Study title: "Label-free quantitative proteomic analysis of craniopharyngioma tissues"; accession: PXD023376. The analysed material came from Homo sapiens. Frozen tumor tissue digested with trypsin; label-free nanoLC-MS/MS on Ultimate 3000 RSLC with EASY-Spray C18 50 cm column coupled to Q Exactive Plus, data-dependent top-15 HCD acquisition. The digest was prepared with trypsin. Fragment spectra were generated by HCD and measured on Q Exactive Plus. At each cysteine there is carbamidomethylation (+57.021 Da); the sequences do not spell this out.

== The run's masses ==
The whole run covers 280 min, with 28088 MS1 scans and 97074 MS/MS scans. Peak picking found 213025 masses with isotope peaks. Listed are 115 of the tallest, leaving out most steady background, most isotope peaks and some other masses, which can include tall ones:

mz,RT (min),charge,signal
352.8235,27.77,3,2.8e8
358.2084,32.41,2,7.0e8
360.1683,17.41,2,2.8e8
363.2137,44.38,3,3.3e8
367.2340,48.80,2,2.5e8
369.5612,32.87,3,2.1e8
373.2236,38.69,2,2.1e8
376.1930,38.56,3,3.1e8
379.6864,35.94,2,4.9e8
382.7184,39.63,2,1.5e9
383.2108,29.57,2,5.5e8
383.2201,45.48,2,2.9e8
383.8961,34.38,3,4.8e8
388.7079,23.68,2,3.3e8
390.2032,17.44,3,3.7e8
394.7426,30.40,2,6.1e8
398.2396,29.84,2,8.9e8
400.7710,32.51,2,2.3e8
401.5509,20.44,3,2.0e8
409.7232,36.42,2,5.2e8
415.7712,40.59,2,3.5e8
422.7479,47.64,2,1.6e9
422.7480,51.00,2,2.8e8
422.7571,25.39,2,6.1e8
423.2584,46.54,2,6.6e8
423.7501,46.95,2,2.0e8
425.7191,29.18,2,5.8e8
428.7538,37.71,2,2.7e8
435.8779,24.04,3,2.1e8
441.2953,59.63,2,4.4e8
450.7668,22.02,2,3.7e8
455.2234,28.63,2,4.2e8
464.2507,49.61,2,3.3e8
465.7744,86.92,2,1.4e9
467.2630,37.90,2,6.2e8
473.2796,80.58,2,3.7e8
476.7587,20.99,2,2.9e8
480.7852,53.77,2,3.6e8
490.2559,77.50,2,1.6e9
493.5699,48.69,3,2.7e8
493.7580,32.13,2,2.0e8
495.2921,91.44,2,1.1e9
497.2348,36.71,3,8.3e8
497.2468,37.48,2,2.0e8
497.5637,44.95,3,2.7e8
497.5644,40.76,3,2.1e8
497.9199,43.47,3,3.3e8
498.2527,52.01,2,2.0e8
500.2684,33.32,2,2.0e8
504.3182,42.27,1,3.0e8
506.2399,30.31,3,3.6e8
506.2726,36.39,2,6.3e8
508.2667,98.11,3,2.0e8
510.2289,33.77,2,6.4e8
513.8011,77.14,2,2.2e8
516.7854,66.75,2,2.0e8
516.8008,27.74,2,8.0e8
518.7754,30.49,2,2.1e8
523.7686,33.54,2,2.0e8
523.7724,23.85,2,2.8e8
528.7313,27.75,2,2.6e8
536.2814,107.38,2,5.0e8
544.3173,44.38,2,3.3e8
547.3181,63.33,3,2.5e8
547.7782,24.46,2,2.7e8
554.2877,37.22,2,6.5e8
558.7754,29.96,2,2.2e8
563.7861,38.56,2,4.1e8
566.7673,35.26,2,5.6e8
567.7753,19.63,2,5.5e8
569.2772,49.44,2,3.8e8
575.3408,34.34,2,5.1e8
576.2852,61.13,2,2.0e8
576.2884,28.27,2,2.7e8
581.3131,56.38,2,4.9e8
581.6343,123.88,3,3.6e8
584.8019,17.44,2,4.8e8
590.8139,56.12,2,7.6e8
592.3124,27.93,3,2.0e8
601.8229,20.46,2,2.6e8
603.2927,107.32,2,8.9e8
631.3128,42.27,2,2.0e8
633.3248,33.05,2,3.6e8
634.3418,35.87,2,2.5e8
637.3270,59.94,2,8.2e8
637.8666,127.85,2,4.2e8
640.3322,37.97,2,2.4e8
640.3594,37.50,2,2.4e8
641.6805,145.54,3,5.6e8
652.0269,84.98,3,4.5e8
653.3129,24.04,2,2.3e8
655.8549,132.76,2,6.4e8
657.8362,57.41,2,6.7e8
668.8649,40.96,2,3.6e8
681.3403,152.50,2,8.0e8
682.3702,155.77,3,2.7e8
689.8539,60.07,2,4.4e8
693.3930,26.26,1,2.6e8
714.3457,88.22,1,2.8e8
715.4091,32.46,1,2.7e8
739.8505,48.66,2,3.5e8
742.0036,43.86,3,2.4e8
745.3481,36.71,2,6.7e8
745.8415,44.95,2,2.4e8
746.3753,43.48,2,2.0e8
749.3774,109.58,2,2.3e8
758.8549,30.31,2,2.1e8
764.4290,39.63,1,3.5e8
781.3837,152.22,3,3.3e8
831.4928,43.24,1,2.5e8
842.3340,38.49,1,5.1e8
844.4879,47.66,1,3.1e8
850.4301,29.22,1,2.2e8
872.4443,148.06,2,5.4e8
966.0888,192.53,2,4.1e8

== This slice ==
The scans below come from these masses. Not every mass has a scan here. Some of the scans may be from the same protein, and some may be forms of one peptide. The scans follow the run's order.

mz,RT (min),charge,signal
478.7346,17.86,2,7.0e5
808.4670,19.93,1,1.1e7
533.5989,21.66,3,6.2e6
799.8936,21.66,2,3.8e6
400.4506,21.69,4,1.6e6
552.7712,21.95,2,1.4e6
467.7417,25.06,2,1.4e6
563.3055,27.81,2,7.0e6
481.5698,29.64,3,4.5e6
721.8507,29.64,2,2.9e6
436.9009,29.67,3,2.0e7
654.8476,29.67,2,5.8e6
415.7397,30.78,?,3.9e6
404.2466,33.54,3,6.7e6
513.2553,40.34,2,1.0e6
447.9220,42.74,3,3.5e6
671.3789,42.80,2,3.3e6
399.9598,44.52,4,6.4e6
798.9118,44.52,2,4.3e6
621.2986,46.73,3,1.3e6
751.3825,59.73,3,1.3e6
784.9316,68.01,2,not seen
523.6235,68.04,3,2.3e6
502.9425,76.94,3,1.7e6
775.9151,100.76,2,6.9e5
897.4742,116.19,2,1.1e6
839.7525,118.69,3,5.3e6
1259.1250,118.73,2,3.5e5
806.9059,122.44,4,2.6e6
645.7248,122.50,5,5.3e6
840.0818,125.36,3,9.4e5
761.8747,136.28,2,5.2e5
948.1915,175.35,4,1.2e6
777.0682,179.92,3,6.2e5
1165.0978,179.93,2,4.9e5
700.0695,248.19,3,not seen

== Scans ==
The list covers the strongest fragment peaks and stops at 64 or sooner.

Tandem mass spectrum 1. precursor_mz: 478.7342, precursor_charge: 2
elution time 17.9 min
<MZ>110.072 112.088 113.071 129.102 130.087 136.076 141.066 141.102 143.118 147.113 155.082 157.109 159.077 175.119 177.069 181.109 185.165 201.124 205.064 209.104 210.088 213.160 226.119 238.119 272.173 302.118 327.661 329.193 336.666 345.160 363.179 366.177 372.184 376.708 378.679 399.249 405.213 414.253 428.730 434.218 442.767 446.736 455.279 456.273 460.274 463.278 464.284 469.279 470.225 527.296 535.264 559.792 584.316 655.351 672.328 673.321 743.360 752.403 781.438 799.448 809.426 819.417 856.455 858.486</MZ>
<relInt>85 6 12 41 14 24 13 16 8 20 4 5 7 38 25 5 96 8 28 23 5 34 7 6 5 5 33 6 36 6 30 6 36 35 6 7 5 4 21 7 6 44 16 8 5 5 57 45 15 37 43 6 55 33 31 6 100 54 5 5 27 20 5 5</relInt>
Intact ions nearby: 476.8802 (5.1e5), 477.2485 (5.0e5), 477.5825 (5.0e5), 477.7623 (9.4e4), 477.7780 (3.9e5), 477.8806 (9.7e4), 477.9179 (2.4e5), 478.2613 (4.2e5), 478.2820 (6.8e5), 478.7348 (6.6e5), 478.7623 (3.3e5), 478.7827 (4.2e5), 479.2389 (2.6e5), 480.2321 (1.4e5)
Potential peptides:
1. M[Oxidation]GPAGPTGPR [99%]
Protein: Collagen alpha-1(IV) chain (COL4A1, P02462)
Labelled peaks: 112.088: Imm-R-17, 141.066: b2-64, 157.109: y1-18, 175.119: y1, 177.069: a2, 205.064: b2, 226.119: int(GPA), 238.119: b3-64, 272.173: y2, 302.118: b3, 329.193: y3, 366.177: b5-64, 376.708: y8^2, 405.213: y9^2, 446.736: precursor-64^2, 470.225: precursor-17^2, 527.296: y5, 584.316: y6, 655.351: y7, 752.403: y8, 809.426: y9

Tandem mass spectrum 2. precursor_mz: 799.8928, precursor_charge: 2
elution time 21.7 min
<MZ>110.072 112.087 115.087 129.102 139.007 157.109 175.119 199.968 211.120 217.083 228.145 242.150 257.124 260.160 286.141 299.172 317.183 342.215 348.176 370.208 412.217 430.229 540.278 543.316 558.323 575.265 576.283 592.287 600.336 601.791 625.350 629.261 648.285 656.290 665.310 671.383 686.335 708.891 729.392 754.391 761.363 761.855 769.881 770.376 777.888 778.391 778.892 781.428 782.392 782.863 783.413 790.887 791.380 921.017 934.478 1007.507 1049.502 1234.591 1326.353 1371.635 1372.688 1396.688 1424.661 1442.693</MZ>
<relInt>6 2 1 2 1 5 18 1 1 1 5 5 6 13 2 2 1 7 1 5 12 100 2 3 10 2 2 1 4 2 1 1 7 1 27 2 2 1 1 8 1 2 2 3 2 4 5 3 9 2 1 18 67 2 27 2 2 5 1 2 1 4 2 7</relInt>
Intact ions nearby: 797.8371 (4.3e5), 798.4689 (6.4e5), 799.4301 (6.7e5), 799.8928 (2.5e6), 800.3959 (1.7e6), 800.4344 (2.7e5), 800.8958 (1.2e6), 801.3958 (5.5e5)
Potential peptides:
1. RAHGQDLGTAGSCLR [99%]
Protein: Collagen alpha-1(IV) chain (COL4A1, P02462) (or a close relative)
Labelled peaks: 110.072: Imm-H, 112.087: Imm-R-17, 157.109: y1-18, 175.119: y1, 211.120: b2-17, 228.145: b2, 286.141: int(DLG), 348.176: b3-17, 575.265: y5-17, 576.283: b12^2, 592.287: y5, 648.285: b6-17, 656.290: b13^2, 665.310: b6, 686.335: y13^2, 761.363: b7-17, 778.391: b7, 790.887: precursor-18^2, 791.380: precursor-17^2, 934.478: y9, 1007.507: b10, 1049.502: y10, 1234.591: y12, 1371.635: y13, 1424.661: b14, 1442.693: y14

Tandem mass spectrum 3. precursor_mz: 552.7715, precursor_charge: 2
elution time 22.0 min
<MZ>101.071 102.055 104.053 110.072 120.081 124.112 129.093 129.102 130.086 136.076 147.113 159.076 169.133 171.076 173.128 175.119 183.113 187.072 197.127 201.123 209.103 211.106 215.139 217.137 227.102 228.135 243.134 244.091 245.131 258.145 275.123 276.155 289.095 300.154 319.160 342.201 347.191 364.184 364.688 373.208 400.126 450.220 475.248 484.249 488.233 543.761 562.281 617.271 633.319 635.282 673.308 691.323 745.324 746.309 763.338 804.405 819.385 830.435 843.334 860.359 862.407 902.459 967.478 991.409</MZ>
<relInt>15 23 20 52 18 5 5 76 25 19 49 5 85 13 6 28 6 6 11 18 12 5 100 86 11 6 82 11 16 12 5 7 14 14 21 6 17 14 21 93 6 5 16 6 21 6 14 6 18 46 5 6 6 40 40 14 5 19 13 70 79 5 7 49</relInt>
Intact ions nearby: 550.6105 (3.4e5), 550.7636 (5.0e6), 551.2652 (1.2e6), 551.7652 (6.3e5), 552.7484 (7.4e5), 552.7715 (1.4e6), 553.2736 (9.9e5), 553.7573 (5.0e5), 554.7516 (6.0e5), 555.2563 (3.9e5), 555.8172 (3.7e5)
Potential peptides:
1. LEVQCQAEK [99%]
Protein: A-kinase anchor protein 9 (AKAP9, Q99996)
Labelled peaks: 101.071: Imm-Q, 102.055: Imm-E, 129.102: y1-18, 130.086: y1-17, 147.113: y1, 215.139: a2, 243.134: b2, 258.145: y2-18, 276.155: y2, 342.201: b3, 347.191: y3, 475.248: y4, 543.761: precursor-18^2, 617.271: y5-18, 635.282: y5, 745.324: y6-18, 746.309: y6-17, 763.338: y6, 862.407: y7

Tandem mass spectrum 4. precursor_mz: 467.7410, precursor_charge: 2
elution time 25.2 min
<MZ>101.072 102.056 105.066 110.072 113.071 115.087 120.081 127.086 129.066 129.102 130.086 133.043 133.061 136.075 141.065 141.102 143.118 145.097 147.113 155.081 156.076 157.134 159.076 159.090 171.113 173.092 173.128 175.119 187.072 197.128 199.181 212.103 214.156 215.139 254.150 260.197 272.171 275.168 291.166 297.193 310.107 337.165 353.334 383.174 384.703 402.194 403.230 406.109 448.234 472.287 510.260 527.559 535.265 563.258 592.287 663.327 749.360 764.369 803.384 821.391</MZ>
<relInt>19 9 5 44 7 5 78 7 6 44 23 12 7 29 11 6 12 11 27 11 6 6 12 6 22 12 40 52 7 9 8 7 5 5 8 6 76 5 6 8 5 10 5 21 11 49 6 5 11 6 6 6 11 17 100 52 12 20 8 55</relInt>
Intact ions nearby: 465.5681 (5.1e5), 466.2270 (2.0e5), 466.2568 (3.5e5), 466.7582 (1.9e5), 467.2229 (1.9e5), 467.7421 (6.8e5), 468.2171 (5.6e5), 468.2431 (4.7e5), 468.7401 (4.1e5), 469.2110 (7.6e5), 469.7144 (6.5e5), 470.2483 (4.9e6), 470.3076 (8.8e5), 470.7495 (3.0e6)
Potential peptides:
1. LGTAGSCLR [99%]
Protein: Collagen alpha-1(IV) chain (COL4A1, P02462) (or a close relative)
Labelled peaks: 133.043: Imm-C(cam), 143.118: a2, 171.113: b2, 175.119: y1, 254.150: b3-18, 402.194: y8-18^2, 448.234: y3, 535.265: y4, 592.287: y5, 663.327: y6, 764.369: y7, 803.384: y8-18, 821.391: y8

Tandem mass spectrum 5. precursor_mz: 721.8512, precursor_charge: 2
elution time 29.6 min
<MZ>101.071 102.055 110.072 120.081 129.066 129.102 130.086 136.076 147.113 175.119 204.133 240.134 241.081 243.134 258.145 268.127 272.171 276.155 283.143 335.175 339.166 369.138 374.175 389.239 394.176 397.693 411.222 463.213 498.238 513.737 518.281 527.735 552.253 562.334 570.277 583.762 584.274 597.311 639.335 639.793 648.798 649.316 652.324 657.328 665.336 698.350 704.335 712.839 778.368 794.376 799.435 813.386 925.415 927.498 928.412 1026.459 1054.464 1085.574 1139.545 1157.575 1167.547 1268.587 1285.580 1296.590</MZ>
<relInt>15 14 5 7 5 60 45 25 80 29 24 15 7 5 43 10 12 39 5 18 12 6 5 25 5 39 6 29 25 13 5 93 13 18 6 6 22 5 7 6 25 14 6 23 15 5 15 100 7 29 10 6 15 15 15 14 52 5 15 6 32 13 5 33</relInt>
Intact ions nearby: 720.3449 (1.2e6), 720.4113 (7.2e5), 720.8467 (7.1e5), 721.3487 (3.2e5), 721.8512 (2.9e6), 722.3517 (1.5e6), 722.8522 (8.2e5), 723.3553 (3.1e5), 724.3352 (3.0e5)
Potential peptides:
1. EREHLEMELEK [98%]
Protein: Kinectin (KTN1, Q86UP2)
Labelled peaks: 102.055: a1, 110.072: Imm-H, 129.102: y1-18, 130.086: y1-17, 147.113: y1, 243.134: int(LE), 258.145: y2-18, 276.155: y2, 374.175: int(LEM), 389.239: y3, 397.693: b6^2, 463.213: b7^2, 518.281: y4, 527.735: b8^2, 552.253: b4, 570.277: y9-18^2, 584.274: b9^2, 639.793: b10-18^2, 648.798: b10^2, 649.316: y5, 657.328: y10^2, 665.336: b5, 712.839: precursor-18^2, 778.368: y6, 794.376: b6, 925.415: b7, 1054.464: b8, 1139.545: y9-18, 1167.547: b9, 1268.587: a10, 1296.590: b10

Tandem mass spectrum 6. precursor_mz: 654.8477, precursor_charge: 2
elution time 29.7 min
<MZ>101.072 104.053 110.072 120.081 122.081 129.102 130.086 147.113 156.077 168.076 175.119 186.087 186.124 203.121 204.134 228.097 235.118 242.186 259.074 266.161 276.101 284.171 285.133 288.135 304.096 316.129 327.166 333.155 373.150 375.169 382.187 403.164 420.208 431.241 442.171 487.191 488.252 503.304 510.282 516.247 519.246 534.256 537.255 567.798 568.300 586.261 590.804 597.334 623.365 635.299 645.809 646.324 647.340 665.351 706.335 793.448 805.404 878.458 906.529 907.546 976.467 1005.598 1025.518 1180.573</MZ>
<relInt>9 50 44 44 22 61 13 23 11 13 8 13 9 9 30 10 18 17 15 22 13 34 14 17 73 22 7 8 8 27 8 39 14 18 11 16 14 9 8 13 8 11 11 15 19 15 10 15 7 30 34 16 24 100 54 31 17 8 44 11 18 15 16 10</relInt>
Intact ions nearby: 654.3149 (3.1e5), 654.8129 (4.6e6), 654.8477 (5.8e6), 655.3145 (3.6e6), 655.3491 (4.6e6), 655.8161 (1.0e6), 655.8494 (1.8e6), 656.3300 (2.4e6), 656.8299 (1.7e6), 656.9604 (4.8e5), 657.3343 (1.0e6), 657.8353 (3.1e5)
Potential peptides:
1. N[Deamidated]GMVLKPHFHK [99%]
Protein: Large ribosomal subunit protein eL13 (RPL13, P26373)
Labelled peaks: 104.053: Imm-M, 110.072: Imm-H, 120.081: Imm-F, 129.102: y1-18, 130.086: y1-17, 147.113: y1, 235.118: int(PH), 242.186: int(LK), 266.161: y2-18, 276.101: a3, 284.171: y2, 285.133: int(HF), 288.135: int(GMV), 304.096: b3, 375.169: a4, 382.187: int(PHF), 403.164: b4, 431.241: y3, 488.252: a5, 503.304: y8^2, 510.282: int(KPHF), 516.247: b5, 519.246: int(PHFH), 568.300: y4, 597.334: y10^2, 665.351: y5, 793.448: y6, 878.458: b8, 906.529: y7, 1005.598: y8, 1025.518: b9

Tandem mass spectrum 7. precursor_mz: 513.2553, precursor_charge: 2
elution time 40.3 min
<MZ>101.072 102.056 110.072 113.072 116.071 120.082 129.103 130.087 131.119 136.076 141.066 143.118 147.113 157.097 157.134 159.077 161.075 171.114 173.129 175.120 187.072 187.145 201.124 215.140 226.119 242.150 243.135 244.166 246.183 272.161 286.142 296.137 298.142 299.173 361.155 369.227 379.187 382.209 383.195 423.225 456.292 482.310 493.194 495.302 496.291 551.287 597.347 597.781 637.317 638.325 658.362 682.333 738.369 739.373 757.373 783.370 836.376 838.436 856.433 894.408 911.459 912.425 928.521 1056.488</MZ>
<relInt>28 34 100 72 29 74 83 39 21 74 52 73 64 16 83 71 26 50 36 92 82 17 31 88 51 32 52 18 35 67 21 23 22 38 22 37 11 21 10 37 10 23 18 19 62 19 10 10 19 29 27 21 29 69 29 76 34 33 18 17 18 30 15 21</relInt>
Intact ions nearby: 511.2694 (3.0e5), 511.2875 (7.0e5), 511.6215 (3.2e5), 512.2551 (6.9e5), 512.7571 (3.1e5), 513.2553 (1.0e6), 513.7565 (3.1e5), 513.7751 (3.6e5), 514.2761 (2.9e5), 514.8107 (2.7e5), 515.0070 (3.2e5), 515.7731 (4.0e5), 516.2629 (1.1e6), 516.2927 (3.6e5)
Potential peptides:
1. IETMQFEK [90%]
Protein: A-kinase anchor protein 9 (AKAP9, Q99996)
Labelled peaks: 101.072: Imm-Q, 102.056: Imm-E, 120.082: Imm-F, 129.103: y1-18, 130.087: y1-17, 147.113: y1, 215.140: a2, 243.135: b2, 361.155: int(TMQ), 423.225: y3, 551.287: y4, 682.333: y5, 783.370: y6, 894.408: y7-18, 912.425: y7

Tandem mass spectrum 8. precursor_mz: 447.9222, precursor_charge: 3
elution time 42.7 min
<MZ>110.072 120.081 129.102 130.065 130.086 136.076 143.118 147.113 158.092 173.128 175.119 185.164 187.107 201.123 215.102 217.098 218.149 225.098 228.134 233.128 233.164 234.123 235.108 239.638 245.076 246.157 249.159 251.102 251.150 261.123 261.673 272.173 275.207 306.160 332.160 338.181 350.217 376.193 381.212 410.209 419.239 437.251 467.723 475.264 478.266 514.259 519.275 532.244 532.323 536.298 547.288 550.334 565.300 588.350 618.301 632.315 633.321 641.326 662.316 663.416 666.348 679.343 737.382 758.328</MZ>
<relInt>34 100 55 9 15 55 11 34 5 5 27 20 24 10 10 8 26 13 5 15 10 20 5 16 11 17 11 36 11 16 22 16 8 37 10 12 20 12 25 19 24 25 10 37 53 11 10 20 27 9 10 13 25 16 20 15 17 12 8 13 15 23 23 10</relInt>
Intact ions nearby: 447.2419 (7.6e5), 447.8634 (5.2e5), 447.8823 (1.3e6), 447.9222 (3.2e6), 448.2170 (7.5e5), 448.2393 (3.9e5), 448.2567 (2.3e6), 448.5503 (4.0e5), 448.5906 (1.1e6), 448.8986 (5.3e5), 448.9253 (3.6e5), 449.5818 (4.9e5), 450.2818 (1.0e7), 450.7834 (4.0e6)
Potential peptides:
1. VIHSILNSPYAK [99%]
Protein: Tubulin gamma-2 chain (TUBG2, Q9NRH3) (or a close relative)
Labelled peaks: 110.072: Imm-H, 129.102: y1-18, 130.086: y1-17, 136.076: Imm-Y, 147.113: y1, 185.164: a2, 201.123: y2-17, 218.149: y2, 239.638: y4^2, 332.160: int(PYA), 338.181: int(IHS), 350.217: b3, 381.212: y3, 419.239: b4-18, 437.251: b4, 478.266: y4, 532.323: b5-18, 547.288: y5-18, 550.334: b5, 565.300: y5, 662.316: y6-17, 663.416: b6, 679.343: y6

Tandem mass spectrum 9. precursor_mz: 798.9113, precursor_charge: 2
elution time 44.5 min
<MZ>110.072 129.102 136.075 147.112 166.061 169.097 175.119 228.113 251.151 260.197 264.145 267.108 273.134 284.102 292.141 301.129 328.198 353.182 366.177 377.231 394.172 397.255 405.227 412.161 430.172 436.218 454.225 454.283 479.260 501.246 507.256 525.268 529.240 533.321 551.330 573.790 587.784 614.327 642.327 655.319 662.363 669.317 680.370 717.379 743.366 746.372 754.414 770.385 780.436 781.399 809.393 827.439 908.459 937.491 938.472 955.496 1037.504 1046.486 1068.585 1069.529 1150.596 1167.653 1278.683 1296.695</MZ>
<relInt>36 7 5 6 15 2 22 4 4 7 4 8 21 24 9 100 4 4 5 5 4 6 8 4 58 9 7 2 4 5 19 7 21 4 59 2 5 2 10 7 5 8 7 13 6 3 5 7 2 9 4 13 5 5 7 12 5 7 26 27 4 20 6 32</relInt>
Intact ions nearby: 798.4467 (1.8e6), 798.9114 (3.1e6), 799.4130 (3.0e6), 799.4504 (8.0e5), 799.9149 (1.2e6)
Potential peptides:
1. YHEVLQFEPGHIK [99%]
Protein: Platelet-derived growth factor D (PDGFD, Q9GZP0)
Labelled peaks: 110.072: Imm-H, 129.102: y1-18, 136.075: Imm-Y, 147.112: y1, 251.151: int(HI), 260.197: y2, 267.108: int(HE), 273.134: a2, 292.141: int(PGH), 301.129: b2, 366.177: int(HEV), 397.255: y3, 405.227: int(PGHI), 412.161: b3-18, 430.172: b3, 479.260: int(HEVL), 501.246: a4, 529.240: b4, 551.330: y5, 614.327: a5, 642.327: b5, 662.363: y6-18, 669.317: b11^2, 680.370: y6, 717.379: y12^2, 770.385: b6, 827.439: y7, 937.491: y8-18, 938.472: y8-17, 955.496: y8, 1046.486: b8, 1068.585: y9, 1167.653: y10, 1278.683: y11-18, 1296.695: y11

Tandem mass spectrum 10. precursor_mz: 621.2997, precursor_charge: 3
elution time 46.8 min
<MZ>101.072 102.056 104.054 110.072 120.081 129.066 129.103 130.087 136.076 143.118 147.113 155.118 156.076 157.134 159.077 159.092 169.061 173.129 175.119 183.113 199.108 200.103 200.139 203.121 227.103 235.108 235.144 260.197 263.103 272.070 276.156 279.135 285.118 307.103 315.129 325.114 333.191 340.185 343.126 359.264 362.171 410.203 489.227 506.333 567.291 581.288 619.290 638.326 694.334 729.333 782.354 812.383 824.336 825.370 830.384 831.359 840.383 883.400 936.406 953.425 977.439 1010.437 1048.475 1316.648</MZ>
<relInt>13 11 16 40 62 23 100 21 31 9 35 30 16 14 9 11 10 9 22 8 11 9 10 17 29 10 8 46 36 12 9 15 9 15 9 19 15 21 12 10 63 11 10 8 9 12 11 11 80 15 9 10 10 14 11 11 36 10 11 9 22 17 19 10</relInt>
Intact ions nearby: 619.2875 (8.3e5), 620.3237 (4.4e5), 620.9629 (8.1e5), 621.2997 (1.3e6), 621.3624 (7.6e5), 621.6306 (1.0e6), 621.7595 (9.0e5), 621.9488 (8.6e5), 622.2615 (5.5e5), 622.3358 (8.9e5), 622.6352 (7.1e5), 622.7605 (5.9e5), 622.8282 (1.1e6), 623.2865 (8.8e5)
Potential peptides:
1. EGSSIPELAHSDAYQTR with an M+1 precursor [99%]
Protein: A-kinase anchor protein 9 (AKAP9, Q99996)
Labelled peaks: 101.072: Imm-Q, 102.056: a1, 110.072: Imm-H, 136.076: Imm-Y, 159.077: a2, 169.061: b2-18, 175.119: y1, 340.185: int(IPE), 343.126: b4-18, 489.227: y8^2, 567.291: y4, 581.288: y10^2, 638.326: y5, 694.334: y12^2, 729.333: b14^2, 840.383: y7, 977.439: y8, 1048.475: y9

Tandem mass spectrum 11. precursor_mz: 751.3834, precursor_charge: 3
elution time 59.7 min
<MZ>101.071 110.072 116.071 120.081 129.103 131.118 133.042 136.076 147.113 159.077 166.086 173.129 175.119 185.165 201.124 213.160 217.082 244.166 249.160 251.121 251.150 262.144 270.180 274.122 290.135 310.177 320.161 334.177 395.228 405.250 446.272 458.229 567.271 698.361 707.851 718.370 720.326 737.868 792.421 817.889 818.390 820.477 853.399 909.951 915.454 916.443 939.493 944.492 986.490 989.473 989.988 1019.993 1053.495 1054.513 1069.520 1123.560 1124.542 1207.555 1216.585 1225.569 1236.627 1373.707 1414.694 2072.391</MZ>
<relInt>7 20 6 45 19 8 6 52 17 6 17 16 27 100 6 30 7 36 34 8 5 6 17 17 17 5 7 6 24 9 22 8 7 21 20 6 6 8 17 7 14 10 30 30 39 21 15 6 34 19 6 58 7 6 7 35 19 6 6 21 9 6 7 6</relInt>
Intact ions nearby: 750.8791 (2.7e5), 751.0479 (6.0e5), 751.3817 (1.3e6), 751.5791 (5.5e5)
Potential peptides:
1. IVGYIACTHLHAPQEDSAIR with an M+1 precursor [99%]
Protein: Sphingomyelin phosphodiesterase 3 (SMPD3, Q9NY59)
Labelled peaks: 101.071: Imm-Q, 110.072: Imm-H, 133.042: Imm-C(cam), 136.076: Imm-Y, 159.077: int(SA), 175.119: y1, 185.165: a2, 213.160: b2, 251.150: int(HL), 270.180: b3, 320.161: int(VGY), 334.177: int(GYI), 446.272: y4, 458.229: y8^2, 737.868: y13^2, 817.889: y14^2, 818.390: y7, 853.399: y15^2, 909.951: y16^2, 915.454: y8, 986.490: y9, 1019.993: y18^2, 1069.520: y19^2, 1123.560: y10, 1236.627: y11, 1373.707: y12

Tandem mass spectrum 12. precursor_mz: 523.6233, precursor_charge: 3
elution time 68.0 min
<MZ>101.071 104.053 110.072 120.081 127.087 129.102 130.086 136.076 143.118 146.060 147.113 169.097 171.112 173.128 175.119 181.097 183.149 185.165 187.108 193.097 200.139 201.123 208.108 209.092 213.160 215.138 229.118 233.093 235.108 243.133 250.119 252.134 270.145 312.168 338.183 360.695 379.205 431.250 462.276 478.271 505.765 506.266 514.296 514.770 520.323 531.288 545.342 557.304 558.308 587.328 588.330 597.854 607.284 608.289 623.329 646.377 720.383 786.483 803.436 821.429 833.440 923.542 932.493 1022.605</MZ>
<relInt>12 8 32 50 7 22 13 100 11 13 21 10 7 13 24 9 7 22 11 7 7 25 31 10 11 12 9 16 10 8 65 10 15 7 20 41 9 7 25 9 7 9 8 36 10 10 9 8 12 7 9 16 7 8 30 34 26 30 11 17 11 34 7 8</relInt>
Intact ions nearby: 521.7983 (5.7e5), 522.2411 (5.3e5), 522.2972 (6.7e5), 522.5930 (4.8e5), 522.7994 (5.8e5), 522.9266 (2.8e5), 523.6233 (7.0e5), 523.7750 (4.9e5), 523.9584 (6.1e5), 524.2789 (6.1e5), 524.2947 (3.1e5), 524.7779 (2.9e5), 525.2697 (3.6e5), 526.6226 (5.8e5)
Potential peptides:
1. NYPATVHGALLSGLR [99%]
Protein: Lysine-specific histone demethylase 1A (KDM1A, O60341)
Labelled peaks: 110.072: Imm-H, 136.076: Imm-Y, 175.119: y1, 250.119: a2, 252.134: int(PAT-18), 270.145: int(PAT), 338.183: int(TVH), 462.276: y9^2, 545.342: y5, 597.854: y12^2, 646.377: y13^2, 786.483: y8, 923.542: y9, 1022.605: y10

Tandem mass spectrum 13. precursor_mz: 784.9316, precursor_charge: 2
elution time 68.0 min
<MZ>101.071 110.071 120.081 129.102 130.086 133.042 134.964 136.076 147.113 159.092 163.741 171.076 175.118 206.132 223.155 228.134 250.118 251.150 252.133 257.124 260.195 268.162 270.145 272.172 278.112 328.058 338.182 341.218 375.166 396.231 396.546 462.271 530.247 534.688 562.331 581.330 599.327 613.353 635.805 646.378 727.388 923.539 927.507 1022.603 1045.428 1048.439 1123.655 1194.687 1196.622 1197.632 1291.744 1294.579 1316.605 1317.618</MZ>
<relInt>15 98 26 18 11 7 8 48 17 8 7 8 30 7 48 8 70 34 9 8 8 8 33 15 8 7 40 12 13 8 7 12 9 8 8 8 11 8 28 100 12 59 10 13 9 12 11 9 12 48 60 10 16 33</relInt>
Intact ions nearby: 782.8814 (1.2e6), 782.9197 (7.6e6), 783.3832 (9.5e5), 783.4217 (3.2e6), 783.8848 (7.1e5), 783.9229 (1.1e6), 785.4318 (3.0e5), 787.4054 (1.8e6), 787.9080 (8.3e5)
The same neutral mass as scan 12, in a different charge state and at about the same time. Shared peaks include scan 12's y1, y9, y9^2, y10 and y13^2.
Potential peptides:
1. NYPATVHGALLSGLR [90%]
Protein: Lysine-specific histone demethylase 1A (KDM1A, O60341)
Labelled peaks: 110.071: Imm-H, 136.076: Imm-Y, 175.118: y1, 250.118: a2, 252.133: int(PAT-18), 270.145: int(PAT), 278.112: b2, 338.182: int(TVH), 375.166: b3, 462.271: y9^2, 562.331: y11^2, 646.378: y13^2, 923.539: y9, 1022.603: y10, 1123.655: y11, 1194.687: y12, 1291.744: y13

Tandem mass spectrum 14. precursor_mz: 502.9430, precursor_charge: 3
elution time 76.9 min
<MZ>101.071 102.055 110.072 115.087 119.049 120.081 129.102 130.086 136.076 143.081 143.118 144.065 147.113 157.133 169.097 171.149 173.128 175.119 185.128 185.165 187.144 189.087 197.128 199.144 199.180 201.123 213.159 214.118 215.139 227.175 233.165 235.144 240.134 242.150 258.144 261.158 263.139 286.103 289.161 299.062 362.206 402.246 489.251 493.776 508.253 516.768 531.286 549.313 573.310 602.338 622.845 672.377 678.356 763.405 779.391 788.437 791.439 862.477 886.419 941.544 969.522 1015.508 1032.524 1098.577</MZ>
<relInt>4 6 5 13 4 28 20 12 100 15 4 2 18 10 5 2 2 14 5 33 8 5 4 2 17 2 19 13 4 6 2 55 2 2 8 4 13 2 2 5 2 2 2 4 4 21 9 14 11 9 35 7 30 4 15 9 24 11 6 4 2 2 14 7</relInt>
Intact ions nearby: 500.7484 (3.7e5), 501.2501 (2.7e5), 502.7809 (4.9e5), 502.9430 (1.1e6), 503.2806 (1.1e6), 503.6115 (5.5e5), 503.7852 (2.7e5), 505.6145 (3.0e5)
Potential peptides:
1. YVVLPRPVCFEK [90%]
Protein: Laminin subunit beta-1 (LAMB1, P07942)
Labelled peaks: 102.055: Imm-E, 120.081: Imm-F, 129.102: y1-18, 130.086: y1-17, 136.076: Imm-Y, 147.113: y1, 171.149: int(VV-28), 185.165: int(VL-28), 197.128: int(PV), 199.144: int(VV), 213.159: int(VL), 235.144: a2, 258.144: y2-18, 263.139: b2, 362.206: b3, 508.253: y8-17^2, 516.768: y8^2, 573.310: y9^2, 622.845: y10^2, 672.377: y11^2, 1015.508: y8-17, 1032.524: y8

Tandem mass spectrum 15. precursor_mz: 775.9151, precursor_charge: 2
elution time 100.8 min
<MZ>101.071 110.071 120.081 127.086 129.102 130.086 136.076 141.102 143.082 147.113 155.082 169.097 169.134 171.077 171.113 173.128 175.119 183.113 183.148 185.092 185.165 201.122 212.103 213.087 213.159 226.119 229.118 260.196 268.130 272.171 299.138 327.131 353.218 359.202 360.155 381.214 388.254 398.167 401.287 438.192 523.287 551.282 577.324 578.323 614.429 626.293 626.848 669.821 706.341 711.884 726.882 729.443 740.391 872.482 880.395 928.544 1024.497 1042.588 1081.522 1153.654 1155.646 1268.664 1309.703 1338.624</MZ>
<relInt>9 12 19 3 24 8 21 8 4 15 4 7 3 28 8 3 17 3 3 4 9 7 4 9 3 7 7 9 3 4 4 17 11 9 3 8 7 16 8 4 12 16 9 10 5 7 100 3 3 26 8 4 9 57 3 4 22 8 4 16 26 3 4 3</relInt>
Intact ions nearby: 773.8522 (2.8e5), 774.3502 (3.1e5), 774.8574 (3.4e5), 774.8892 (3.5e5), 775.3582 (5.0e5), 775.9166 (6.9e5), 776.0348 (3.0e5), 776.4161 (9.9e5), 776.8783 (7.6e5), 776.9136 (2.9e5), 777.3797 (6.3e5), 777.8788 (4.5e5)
Potential peptides:
1. APNDPQQADILGALK [99%]
Protein: Protein O-mannosyl-transferase TMEM260 (TMEM260, Q9NX78)
Labelled peaks: 101.071: Imm-Q, 129.102: y1-18, 130.086: y1-17, 141.102: a2, 147.113: y1, 169.097: b2, 260.196: y2, 388.254: y4, 398.167: b4, 577.324: y11^2, 614.429: y6, 729.443: y7, 740.391: y14^2, 928.544: y9, 1153.654: y11

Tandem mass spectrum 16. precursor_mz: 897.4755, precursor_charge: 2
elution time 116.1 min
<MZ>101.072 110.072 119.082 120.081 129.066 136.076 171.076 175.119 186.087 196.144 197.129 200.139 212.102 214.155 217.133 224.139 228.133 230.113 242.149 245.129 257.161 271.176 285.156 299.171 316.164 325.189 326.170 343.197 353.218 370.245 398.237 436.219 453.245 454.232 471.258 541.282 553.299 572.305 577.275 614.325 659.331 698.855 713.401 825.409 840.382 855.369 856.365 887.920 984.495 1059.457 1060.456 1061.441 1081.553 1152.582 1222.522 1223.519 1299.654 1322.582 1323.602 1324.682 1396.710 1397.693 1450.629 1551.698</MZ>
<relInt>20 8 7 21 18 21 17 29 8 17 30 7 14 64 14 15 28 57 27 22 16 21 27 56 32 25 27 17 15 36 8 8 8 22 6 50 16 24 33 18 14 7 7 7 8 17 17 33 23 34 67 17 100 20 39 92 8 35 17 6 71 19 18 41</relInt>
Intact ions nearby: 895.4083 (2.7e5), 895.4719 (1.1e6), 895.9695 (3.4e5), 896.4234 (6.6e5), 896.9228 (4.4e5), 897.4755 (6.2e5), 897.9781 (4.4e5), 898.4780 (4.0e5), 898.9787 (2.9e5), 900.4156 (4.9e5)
Potential peptides:
1. LGGAVPFAPPEVSPEQAK [99%]
Protein: Uncharacterized protein FLJ45252 (Q6ZSR9)
Labelled peaks: 101.072: Imm-Q, 120.081: Imm-F, 186.087: int(GGA), 200.139: a3, 228.133: b3, 271.176: a4, 285.156: int(GGAV), 299.171: b4, 316.164: int(PFA), 325.189: int(GAVP), 326.170: int(PEV), 370.245: a5, 398.237: b5, 541.282: y10^2, 572.305: y5, 659.331: y6, 698.855: y13^2, 713.401: b8, 984.495: y9, 1081.553: y10, 1152.582: y11, 1299.654: y12, 1396.710: y13

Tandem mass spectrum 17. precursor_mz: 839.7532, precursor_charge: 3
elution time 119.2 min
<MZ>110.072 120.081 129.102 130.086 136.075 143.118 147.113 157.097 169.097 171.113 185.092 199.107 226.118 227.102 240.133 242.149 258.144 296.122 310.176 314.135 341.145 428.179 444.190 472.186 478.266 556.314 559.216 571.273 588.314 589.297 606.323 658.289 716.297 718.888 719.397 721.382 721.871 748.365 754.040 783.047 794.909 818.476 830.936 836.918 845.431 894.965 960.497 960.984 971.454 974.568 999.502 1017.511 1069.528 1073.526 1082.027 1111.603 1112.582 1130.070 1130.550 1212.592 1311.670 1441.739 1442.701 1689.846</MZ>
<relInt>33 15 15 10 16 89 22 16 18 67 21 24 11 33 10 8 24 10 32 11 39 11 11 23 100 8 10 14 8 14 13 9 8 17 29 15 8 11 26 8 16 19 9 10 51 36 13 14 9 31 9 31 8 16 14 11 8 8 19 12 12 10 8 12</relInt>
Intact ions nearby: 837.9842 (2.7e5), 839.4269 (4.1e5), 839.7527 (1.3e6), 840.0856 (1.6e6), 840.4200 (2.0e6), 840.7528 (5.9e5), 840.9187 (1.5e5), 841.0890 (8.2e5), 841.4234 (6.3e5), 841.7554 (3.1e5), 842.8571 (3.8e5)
Potential peptides:
1. AVSPENMVTFSENHGVVIQPAYK [99%]
Protein: OX-2 membrane glycoprotein (CD200, P41217)
Labelled peaks: 110.072: Imm-H, 120.081: Imm-F, 129.102: y1-18, 130.086: y1-17, 136.075: Imm-Y, 143.118: a2, 147.113: y1, 157.097: int(GV), 169.097: int(PA), 171.113: b2, 185.092: int(SP), 199.107: int(PE-28), 226.118: int(QP), 227.102: int(PE), 240.133: b3-18, 242.149: int(IQ), 258.144: b3, 296.122: int(SPE-18), 310.176: y2, 314.135: int(SPE), 341.145: int(PEN), 428.179: int(SPEN), 472.186: int(PENM), 478.266: y4, 556.314: y10^2, 589.297: y5-17, 606.323: y5, 721.382: y13^2, 754.040: y20^3, 783.047: y21^3, 794.909: y14^2, 818.476: y7, 836.918: y15-17^2, 845.431: y15^2, 894.965: y16^2, 974.568: y9, 1017.511: y18^2, 1073.526: y19-17^2, 1082.027: y19^2, 1130.550: y20^2, 1441.739: y13, 1689.846: y15

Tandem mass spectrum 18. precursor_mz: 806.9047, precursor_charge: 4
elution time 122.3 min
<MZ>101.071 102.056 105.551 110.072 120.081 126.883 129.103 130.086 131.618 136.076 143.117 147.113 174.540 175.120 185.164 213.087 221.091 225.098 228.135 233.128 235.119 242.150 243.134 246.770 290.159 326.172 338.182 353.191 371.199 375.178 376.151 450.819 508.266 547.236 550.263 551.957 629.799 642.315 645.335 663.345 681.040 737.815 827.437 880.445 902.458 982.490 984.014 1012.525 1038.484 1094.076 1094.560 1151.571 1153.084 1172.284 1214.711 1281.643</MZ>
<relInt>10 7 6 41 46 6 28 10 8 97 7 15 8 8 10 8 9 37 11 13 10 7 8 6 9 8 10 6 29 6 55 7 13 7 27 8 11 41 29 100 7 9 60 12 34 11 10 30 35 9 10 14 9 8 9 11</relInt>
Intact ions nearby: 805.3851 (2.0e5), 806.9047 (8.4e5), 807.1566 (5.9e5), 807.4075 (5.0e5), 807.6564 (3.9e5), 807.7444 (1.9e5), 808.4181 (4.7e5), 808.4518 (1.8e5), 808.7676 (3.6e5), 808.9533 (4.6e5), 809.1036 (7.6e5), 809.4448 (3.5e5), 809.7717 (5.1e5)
Potential peptides:
1. HSLPDLPYDYGALEPHINAQIMQLHHSK [90%]
Protein: Superoxide dismutase [Mn], mitochondrial (SOD2, P04179)
Labelled peaks: 101.071: Imm-Q, 102.056: Imm-E, 110.072: Imm-H, 129.103: y1-18, 130.086: y1-17, 136.076: Imm-Y, 147.113: y1, 213.087: int(PD), 221.091: int(YG), 225.098: b2, 228.135: int(IN), 235.119: int(PH), 242.150: int(QI), 243.134: int(LE), 326.172: int(LPD), 338.182: b3, 353.191: y3-18, 371.199: y3, 376.151: int(PYD), 508.266: y4, 550.263: b5, 551.957: y14^3, 629.799: b11^2, 645.335: b6-18, 663.345: b6, 827.437: y14^2, 880.445: y7, 984.014: y17^2, 1012.525: y18^2, 1038.484: b9, 1094.076: y19^2, 1151.571: y20^2, 1281.643: y22^2

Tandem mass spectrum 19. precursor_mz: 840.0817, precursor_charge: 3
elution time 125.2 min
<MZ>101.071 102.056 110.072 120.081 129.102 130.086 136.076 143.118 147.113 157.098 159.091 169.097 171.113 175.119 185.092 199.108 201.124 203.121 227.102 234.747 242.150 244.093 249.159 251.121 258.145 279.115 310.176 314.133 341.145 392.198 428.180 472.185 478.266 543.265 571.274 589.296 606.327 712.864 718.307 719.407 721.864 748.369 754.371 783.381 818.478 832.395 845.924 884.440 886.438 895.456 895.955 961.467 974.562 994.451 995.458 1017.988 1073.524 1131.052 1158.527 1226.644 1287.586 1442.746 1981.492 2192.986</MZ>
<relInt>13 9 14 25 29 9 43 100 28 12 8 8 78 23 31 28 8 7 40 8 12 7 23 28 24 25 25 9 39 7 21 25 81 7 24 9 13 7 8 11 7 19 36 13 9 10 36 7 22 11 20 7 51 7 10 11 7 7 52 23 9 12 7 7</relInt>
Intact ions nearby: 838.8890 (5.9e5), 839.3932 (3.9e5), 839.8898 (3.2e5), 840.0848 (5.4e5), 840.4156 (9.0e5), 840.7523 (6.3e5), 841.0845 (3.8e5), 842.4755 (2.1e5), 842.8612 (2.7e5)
Against scan 17, the neutral mass is about 0.99 Da heavier. The peaks in common include that scan's b2, b3, y1, y2, y4, y5, y7 and y9. Moved by the same mass, divided by the ion's charge: that scan's y13 to 1442.746, y13^2 to 721.864, y15^2 to 845.924, y16^2 to 895.456, y18^2 to 1017.988.
Potential peptides:
1. AVSPENMVTFSEN[Deamidated]HGVVIQPAYK [95%]
Protein: OX-2 membrane glycoprotein (CD200, P41217)
Labelled peaks: 101.071: Imm-Q, 102.056: Imm-E, 110.072: Imm-H, 120.081: Imm-F, 129.102: y1-18, 130.086: y1-17, 136.076: Imm-Y, 143.118: a2, 147.113: y1, 157.098: int(GV), 169.097: int(PA), 171.113: b2, 185.092: int(SP), 199.108: int(PE-28), 201.124: int(VT), 227.102: int(PE), 242.150: int(IQ), 244.093: int(EN), 258.145: b3, 310.176: y2, 314.133: int(SPE), 341.145: int(PEN), 428.180: int(SPEN), 472.185: int(PENM), 478.266: y4, 589.296: y5-17, 606.327: y5, 712.864: y13-18^2, 719.407: y6, 721.864: y13^2, 754.371: y20^3, 783.381: y21^3, 818.478: y7, 845.924: y15^2, 895.456: y16^2, 895.955: y16^2+i, 974.562: y9, 1017.988: y18^2, 1073.524: y19-18^2, 1131.052: y20^2, 1226.644: y11, 1442.746: y13

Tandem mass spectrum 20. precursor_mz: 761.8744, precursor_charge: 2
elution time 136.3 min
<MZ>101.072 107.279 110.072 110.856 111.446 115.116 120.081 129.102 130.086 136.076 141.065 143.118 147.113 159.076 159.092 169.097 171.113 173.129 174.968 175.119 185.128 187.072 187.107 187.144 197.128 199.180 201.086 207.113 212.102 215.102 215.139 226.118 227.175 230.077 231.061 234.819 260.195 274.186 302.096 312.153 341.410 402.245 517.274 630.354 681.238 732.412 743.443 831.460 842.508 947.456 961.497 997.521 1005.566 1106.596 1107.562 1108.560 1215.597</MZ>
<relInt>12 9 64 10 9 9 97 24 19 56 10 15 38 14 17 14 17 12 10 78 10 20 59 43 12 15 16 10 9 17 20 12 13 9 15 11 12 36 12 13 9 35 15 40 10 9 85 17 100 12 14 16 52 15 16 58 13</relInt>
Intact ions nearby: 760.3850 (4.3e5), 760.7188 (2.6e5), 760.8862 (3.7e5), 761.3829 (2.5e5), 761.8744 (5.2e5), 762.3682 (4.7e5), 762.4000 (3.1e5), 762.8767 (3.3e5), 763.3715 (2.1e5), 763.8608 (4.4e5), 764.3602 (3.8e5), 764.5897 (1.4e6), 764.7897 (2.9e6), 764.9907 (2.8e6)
Potential peptides:
1. ADDDTYVILDNLR [99%]
Protein: Glycoprotein-N-acetylgalactosamine 3-beta-galactosyltransferase 1 (C1GALT1, Q9NS00)
Labelled peaks: 136.076: Imm-Y, 159.076: a2, 175.119: y1, 187.072: b2, 302.096: b3, 402.245: y3, 517.274: y4, 630.354: y5, 681.238: b6, 743.443: y6, 842.508: y7, 1005.566: y8

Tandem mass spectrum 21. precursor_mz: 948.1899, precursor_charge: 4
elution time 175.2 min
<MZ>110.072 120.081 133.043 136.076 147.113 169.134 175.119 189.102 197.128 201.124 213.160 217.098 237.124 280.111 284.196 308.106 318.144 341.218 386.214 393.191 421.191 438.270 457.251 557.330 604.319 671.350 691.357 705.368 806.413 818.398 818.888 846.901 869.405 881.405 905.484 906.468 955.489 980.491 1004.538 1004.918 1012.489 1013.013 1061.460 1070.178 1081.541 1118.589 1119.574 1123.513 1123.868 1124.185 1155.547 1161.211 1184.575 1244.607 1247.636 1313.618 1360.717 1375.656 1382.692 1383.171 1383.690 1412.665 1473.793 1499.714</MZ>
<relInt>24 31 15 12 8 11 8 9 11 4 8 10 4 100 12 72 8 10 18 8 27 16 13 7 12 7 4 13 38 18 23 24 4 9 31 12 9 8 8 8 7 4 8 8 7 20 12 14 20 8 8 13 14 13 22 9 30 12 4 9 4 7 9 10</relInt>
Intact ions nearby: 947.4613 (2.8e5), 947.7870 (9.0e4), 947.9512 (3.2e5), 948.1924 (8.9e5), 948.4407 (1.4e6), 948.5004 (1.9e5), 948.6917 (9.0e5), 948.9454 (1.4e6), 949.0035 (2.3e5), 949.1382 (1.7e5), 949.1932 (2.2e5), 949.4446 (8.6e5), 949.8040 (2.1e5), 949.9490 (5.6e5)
Potential peptides:
1. CFICNSQDPYHETLNPDSHLIENVVTTFAPNR with an M+1 precursor [55%]
2. CFICNSQDPYHETLN[Deamidated]PDSHLIENVVTTFAPNR [15%]
3. CFICN[Deamidated]SQDPYHETLNPDSHLIENVVTTFAPNR [10%]
Protein: Laminin subunit beta-1 (LAMB1, P07942)
Labelled peaks (top candidate): 110.072: Imm-H, 120.081: Imm-F, 133.043: a1, 136.076: Imm-Y, 175.119: y1, 201.124: int(VT), 280.111: a2, 308.106: b2, 386.214: y3, 393.191: a3, 421.191: b3, 457.251: y4, 604.319: y5, 705.368: y6, 806.413: y7, 905.484: y8, 955.489: y17^2, 1004.538: y9, 1070.178: y28^3, 1118.589: y10, 1119.574: y20^2, 1123.513: y29^3, 1161.211: y30^3, 1247.636: y11, 1360.717: y12, 1382.692: y24^2, 1473.793: y13

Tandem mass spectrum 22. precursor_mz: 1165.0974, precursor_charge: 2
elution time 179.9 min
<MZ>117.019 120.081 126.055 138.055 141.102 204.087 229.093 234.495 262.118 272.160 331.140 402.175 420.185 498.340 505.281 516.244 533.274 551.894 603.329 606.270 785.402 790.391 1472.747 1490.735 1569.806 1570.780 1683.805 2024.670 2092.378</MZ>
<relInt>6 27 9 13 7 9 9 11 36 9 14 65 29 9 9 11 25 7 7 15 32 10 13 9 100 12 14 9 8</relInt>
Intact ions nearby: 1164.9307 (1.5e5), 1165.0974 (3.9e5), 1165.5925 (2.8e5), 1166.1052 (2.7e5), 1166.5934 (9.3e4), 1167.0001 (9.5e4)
Potential peptides:
1. NFSAIINPPQACILAIGASEDK [90%]
Protein: Dihydrolipoyllysine-residue acetyltransferase component of pyruvate dehydrogenase complex, mitochondrial (DLAT, P10515)
Labelled peaks: 120.081: Imm-F, 262.118: b2, 272.160: int(SAI), 331.140: b3-18, 402.175: b4-18, 420.185: b4, 516.244: b5-17, 533.274: b5, 606.270: y6, 785.402: y15^2, 790.391: y8, 1472.747: y14, 1569.806: y15, 1683.805: y16

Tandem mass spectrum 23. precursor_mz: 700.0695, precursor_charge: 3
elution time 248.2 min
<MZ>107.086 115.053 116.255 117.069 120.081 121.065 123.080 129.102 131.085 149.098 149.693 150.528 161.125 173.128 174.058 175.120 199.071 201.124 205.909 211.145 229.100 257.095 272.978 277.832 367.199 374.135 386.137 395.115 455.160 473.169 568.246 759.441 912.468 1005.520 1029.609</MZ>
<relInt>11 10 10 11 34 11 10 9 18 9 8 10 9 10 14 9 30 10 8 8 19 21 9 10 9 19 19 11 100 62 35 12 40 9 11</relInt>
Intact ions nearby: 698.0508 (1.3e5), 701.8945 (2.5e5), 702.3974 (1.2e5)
Potential peptides: unknown

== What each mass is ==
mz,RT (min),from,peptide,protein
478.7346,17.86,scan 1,M[Oxidation]GPAGPTGPR,COL4A1
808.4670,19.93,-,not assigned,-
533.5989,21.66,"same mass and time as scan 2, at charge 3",RAHGQDLGTAGSCLR,COL4A1 (or a close relative)
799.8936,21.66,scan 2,RAHGQDLGTAGSCLR,COL4A1 (or a close relative)
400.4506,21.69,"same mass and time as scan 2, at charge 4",RAHGQDLGTAGSCLR,COL4A1 (or a close relative)
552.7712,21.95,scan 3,LEVQCQAEK,AKAP9
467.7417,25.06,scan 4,LGTAGSCLR,COL4A1 (or a close relative)
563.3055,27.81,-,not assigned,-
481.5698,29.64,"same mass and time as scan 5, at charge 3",EREHLEMELEK,KTN1
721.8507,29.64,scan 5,EREHLEMELEK,KTN1
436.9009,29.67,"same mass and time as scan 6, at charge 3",N[Deamidated]GMVLKPHFHK,RPL13
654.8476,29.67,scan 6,N[Deamidated]GMVLKPHFHK,RPL13
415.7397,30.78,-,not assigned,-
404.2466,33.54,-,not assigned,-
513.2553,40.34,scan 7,IETMQFEK,AKAP9
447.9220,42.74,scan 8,VIHSILNSPYAK,TUBG2 (or a close relative)
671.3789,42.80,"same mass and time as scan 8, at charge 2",VIHSILNSPYAK,TUBG2 (or a close relative)
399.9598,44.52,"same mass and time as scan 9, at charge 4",YHEVLQFEPGHIK,PDGFD
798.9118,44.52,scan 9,YHEVLQFEPGHIK,PDGFD
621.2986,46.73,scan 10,EGSSIPELAHSDAYQTR with an M+1 precursor,AKAP9
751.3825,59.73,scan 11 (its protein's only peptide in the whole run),IVGYIACTHLHAPQEDSAIR with an M+1 precursor,SMPD3 (rests on one peptide)
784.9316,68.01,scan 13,NYPATVHGALLSGLR,KDM1A
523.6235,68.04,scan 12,NYPATVHGALLSGLR,KDM1A
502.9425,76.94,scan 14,YVVLPRPVCFEK,LAMB1
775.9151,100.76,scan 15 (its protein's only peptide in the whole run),APNDPQQADILGALK,TMEM260 (rests on one peptide)
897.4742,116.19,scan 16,LGGAVPFAPPEVSPEQAK,Uncharacterized protein FLJ45252 (Q6ZSR9)
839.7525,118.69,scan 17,AVSPENMVTFSENHGVVIQPAYK,CD200
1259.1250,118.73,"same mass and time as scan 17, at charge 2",AVSPENMVTFSENHGVVIQPAYK,CD200
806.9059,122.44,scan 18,HSLPDLPYDYGALEPHINAQIMQLHHSK,SOD2
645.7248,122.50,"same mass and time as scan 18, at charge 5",HSLPDLPYDYGALEPHINAQIMQLHHSK,SOD2
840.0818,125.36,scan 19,AVSPENMVTFSEN[Deamidated]HGVVIQPAYK,CD200
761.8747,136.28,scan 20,ADDDTYVILDNLR,C1GALT1
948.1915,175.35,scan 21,CFICNSQDPYHETLNPDSHLIENVVTTFAPNR with an M+1 precursor (modification uncertain),LAMB1
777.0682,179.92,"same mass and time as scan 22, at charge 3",NFSAIINPPQACILAIGASEDK,DLAT
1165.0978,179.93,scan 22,NFSAIINPPQACILAIGASEDK,DLAT
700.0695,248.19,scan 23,not assigned,-

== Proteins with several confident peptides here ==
- Scans 1, 2 and 4: 3 peptides of Collagen alpha-1(IV) chain (COL4A1, P02462). These scans cover residues 1410-1419 and 1481-1495 of its 1669 residues. 2 of the peptides could also come from a close relative.
- Scans 3, 7 and 10: 3 peptides of A-kinase anchor protein 9 (AKAP9, Q99996). These scans cover residues 678-685, 2006-2014 and 2882-2898 of its 3907 residues.
- Scans 14 and 21: 2 peptides of Laminin subunit beta-1 (LAMB1, P07942). These scans cover residues 76-107 and 663-674 of its 1786 residues.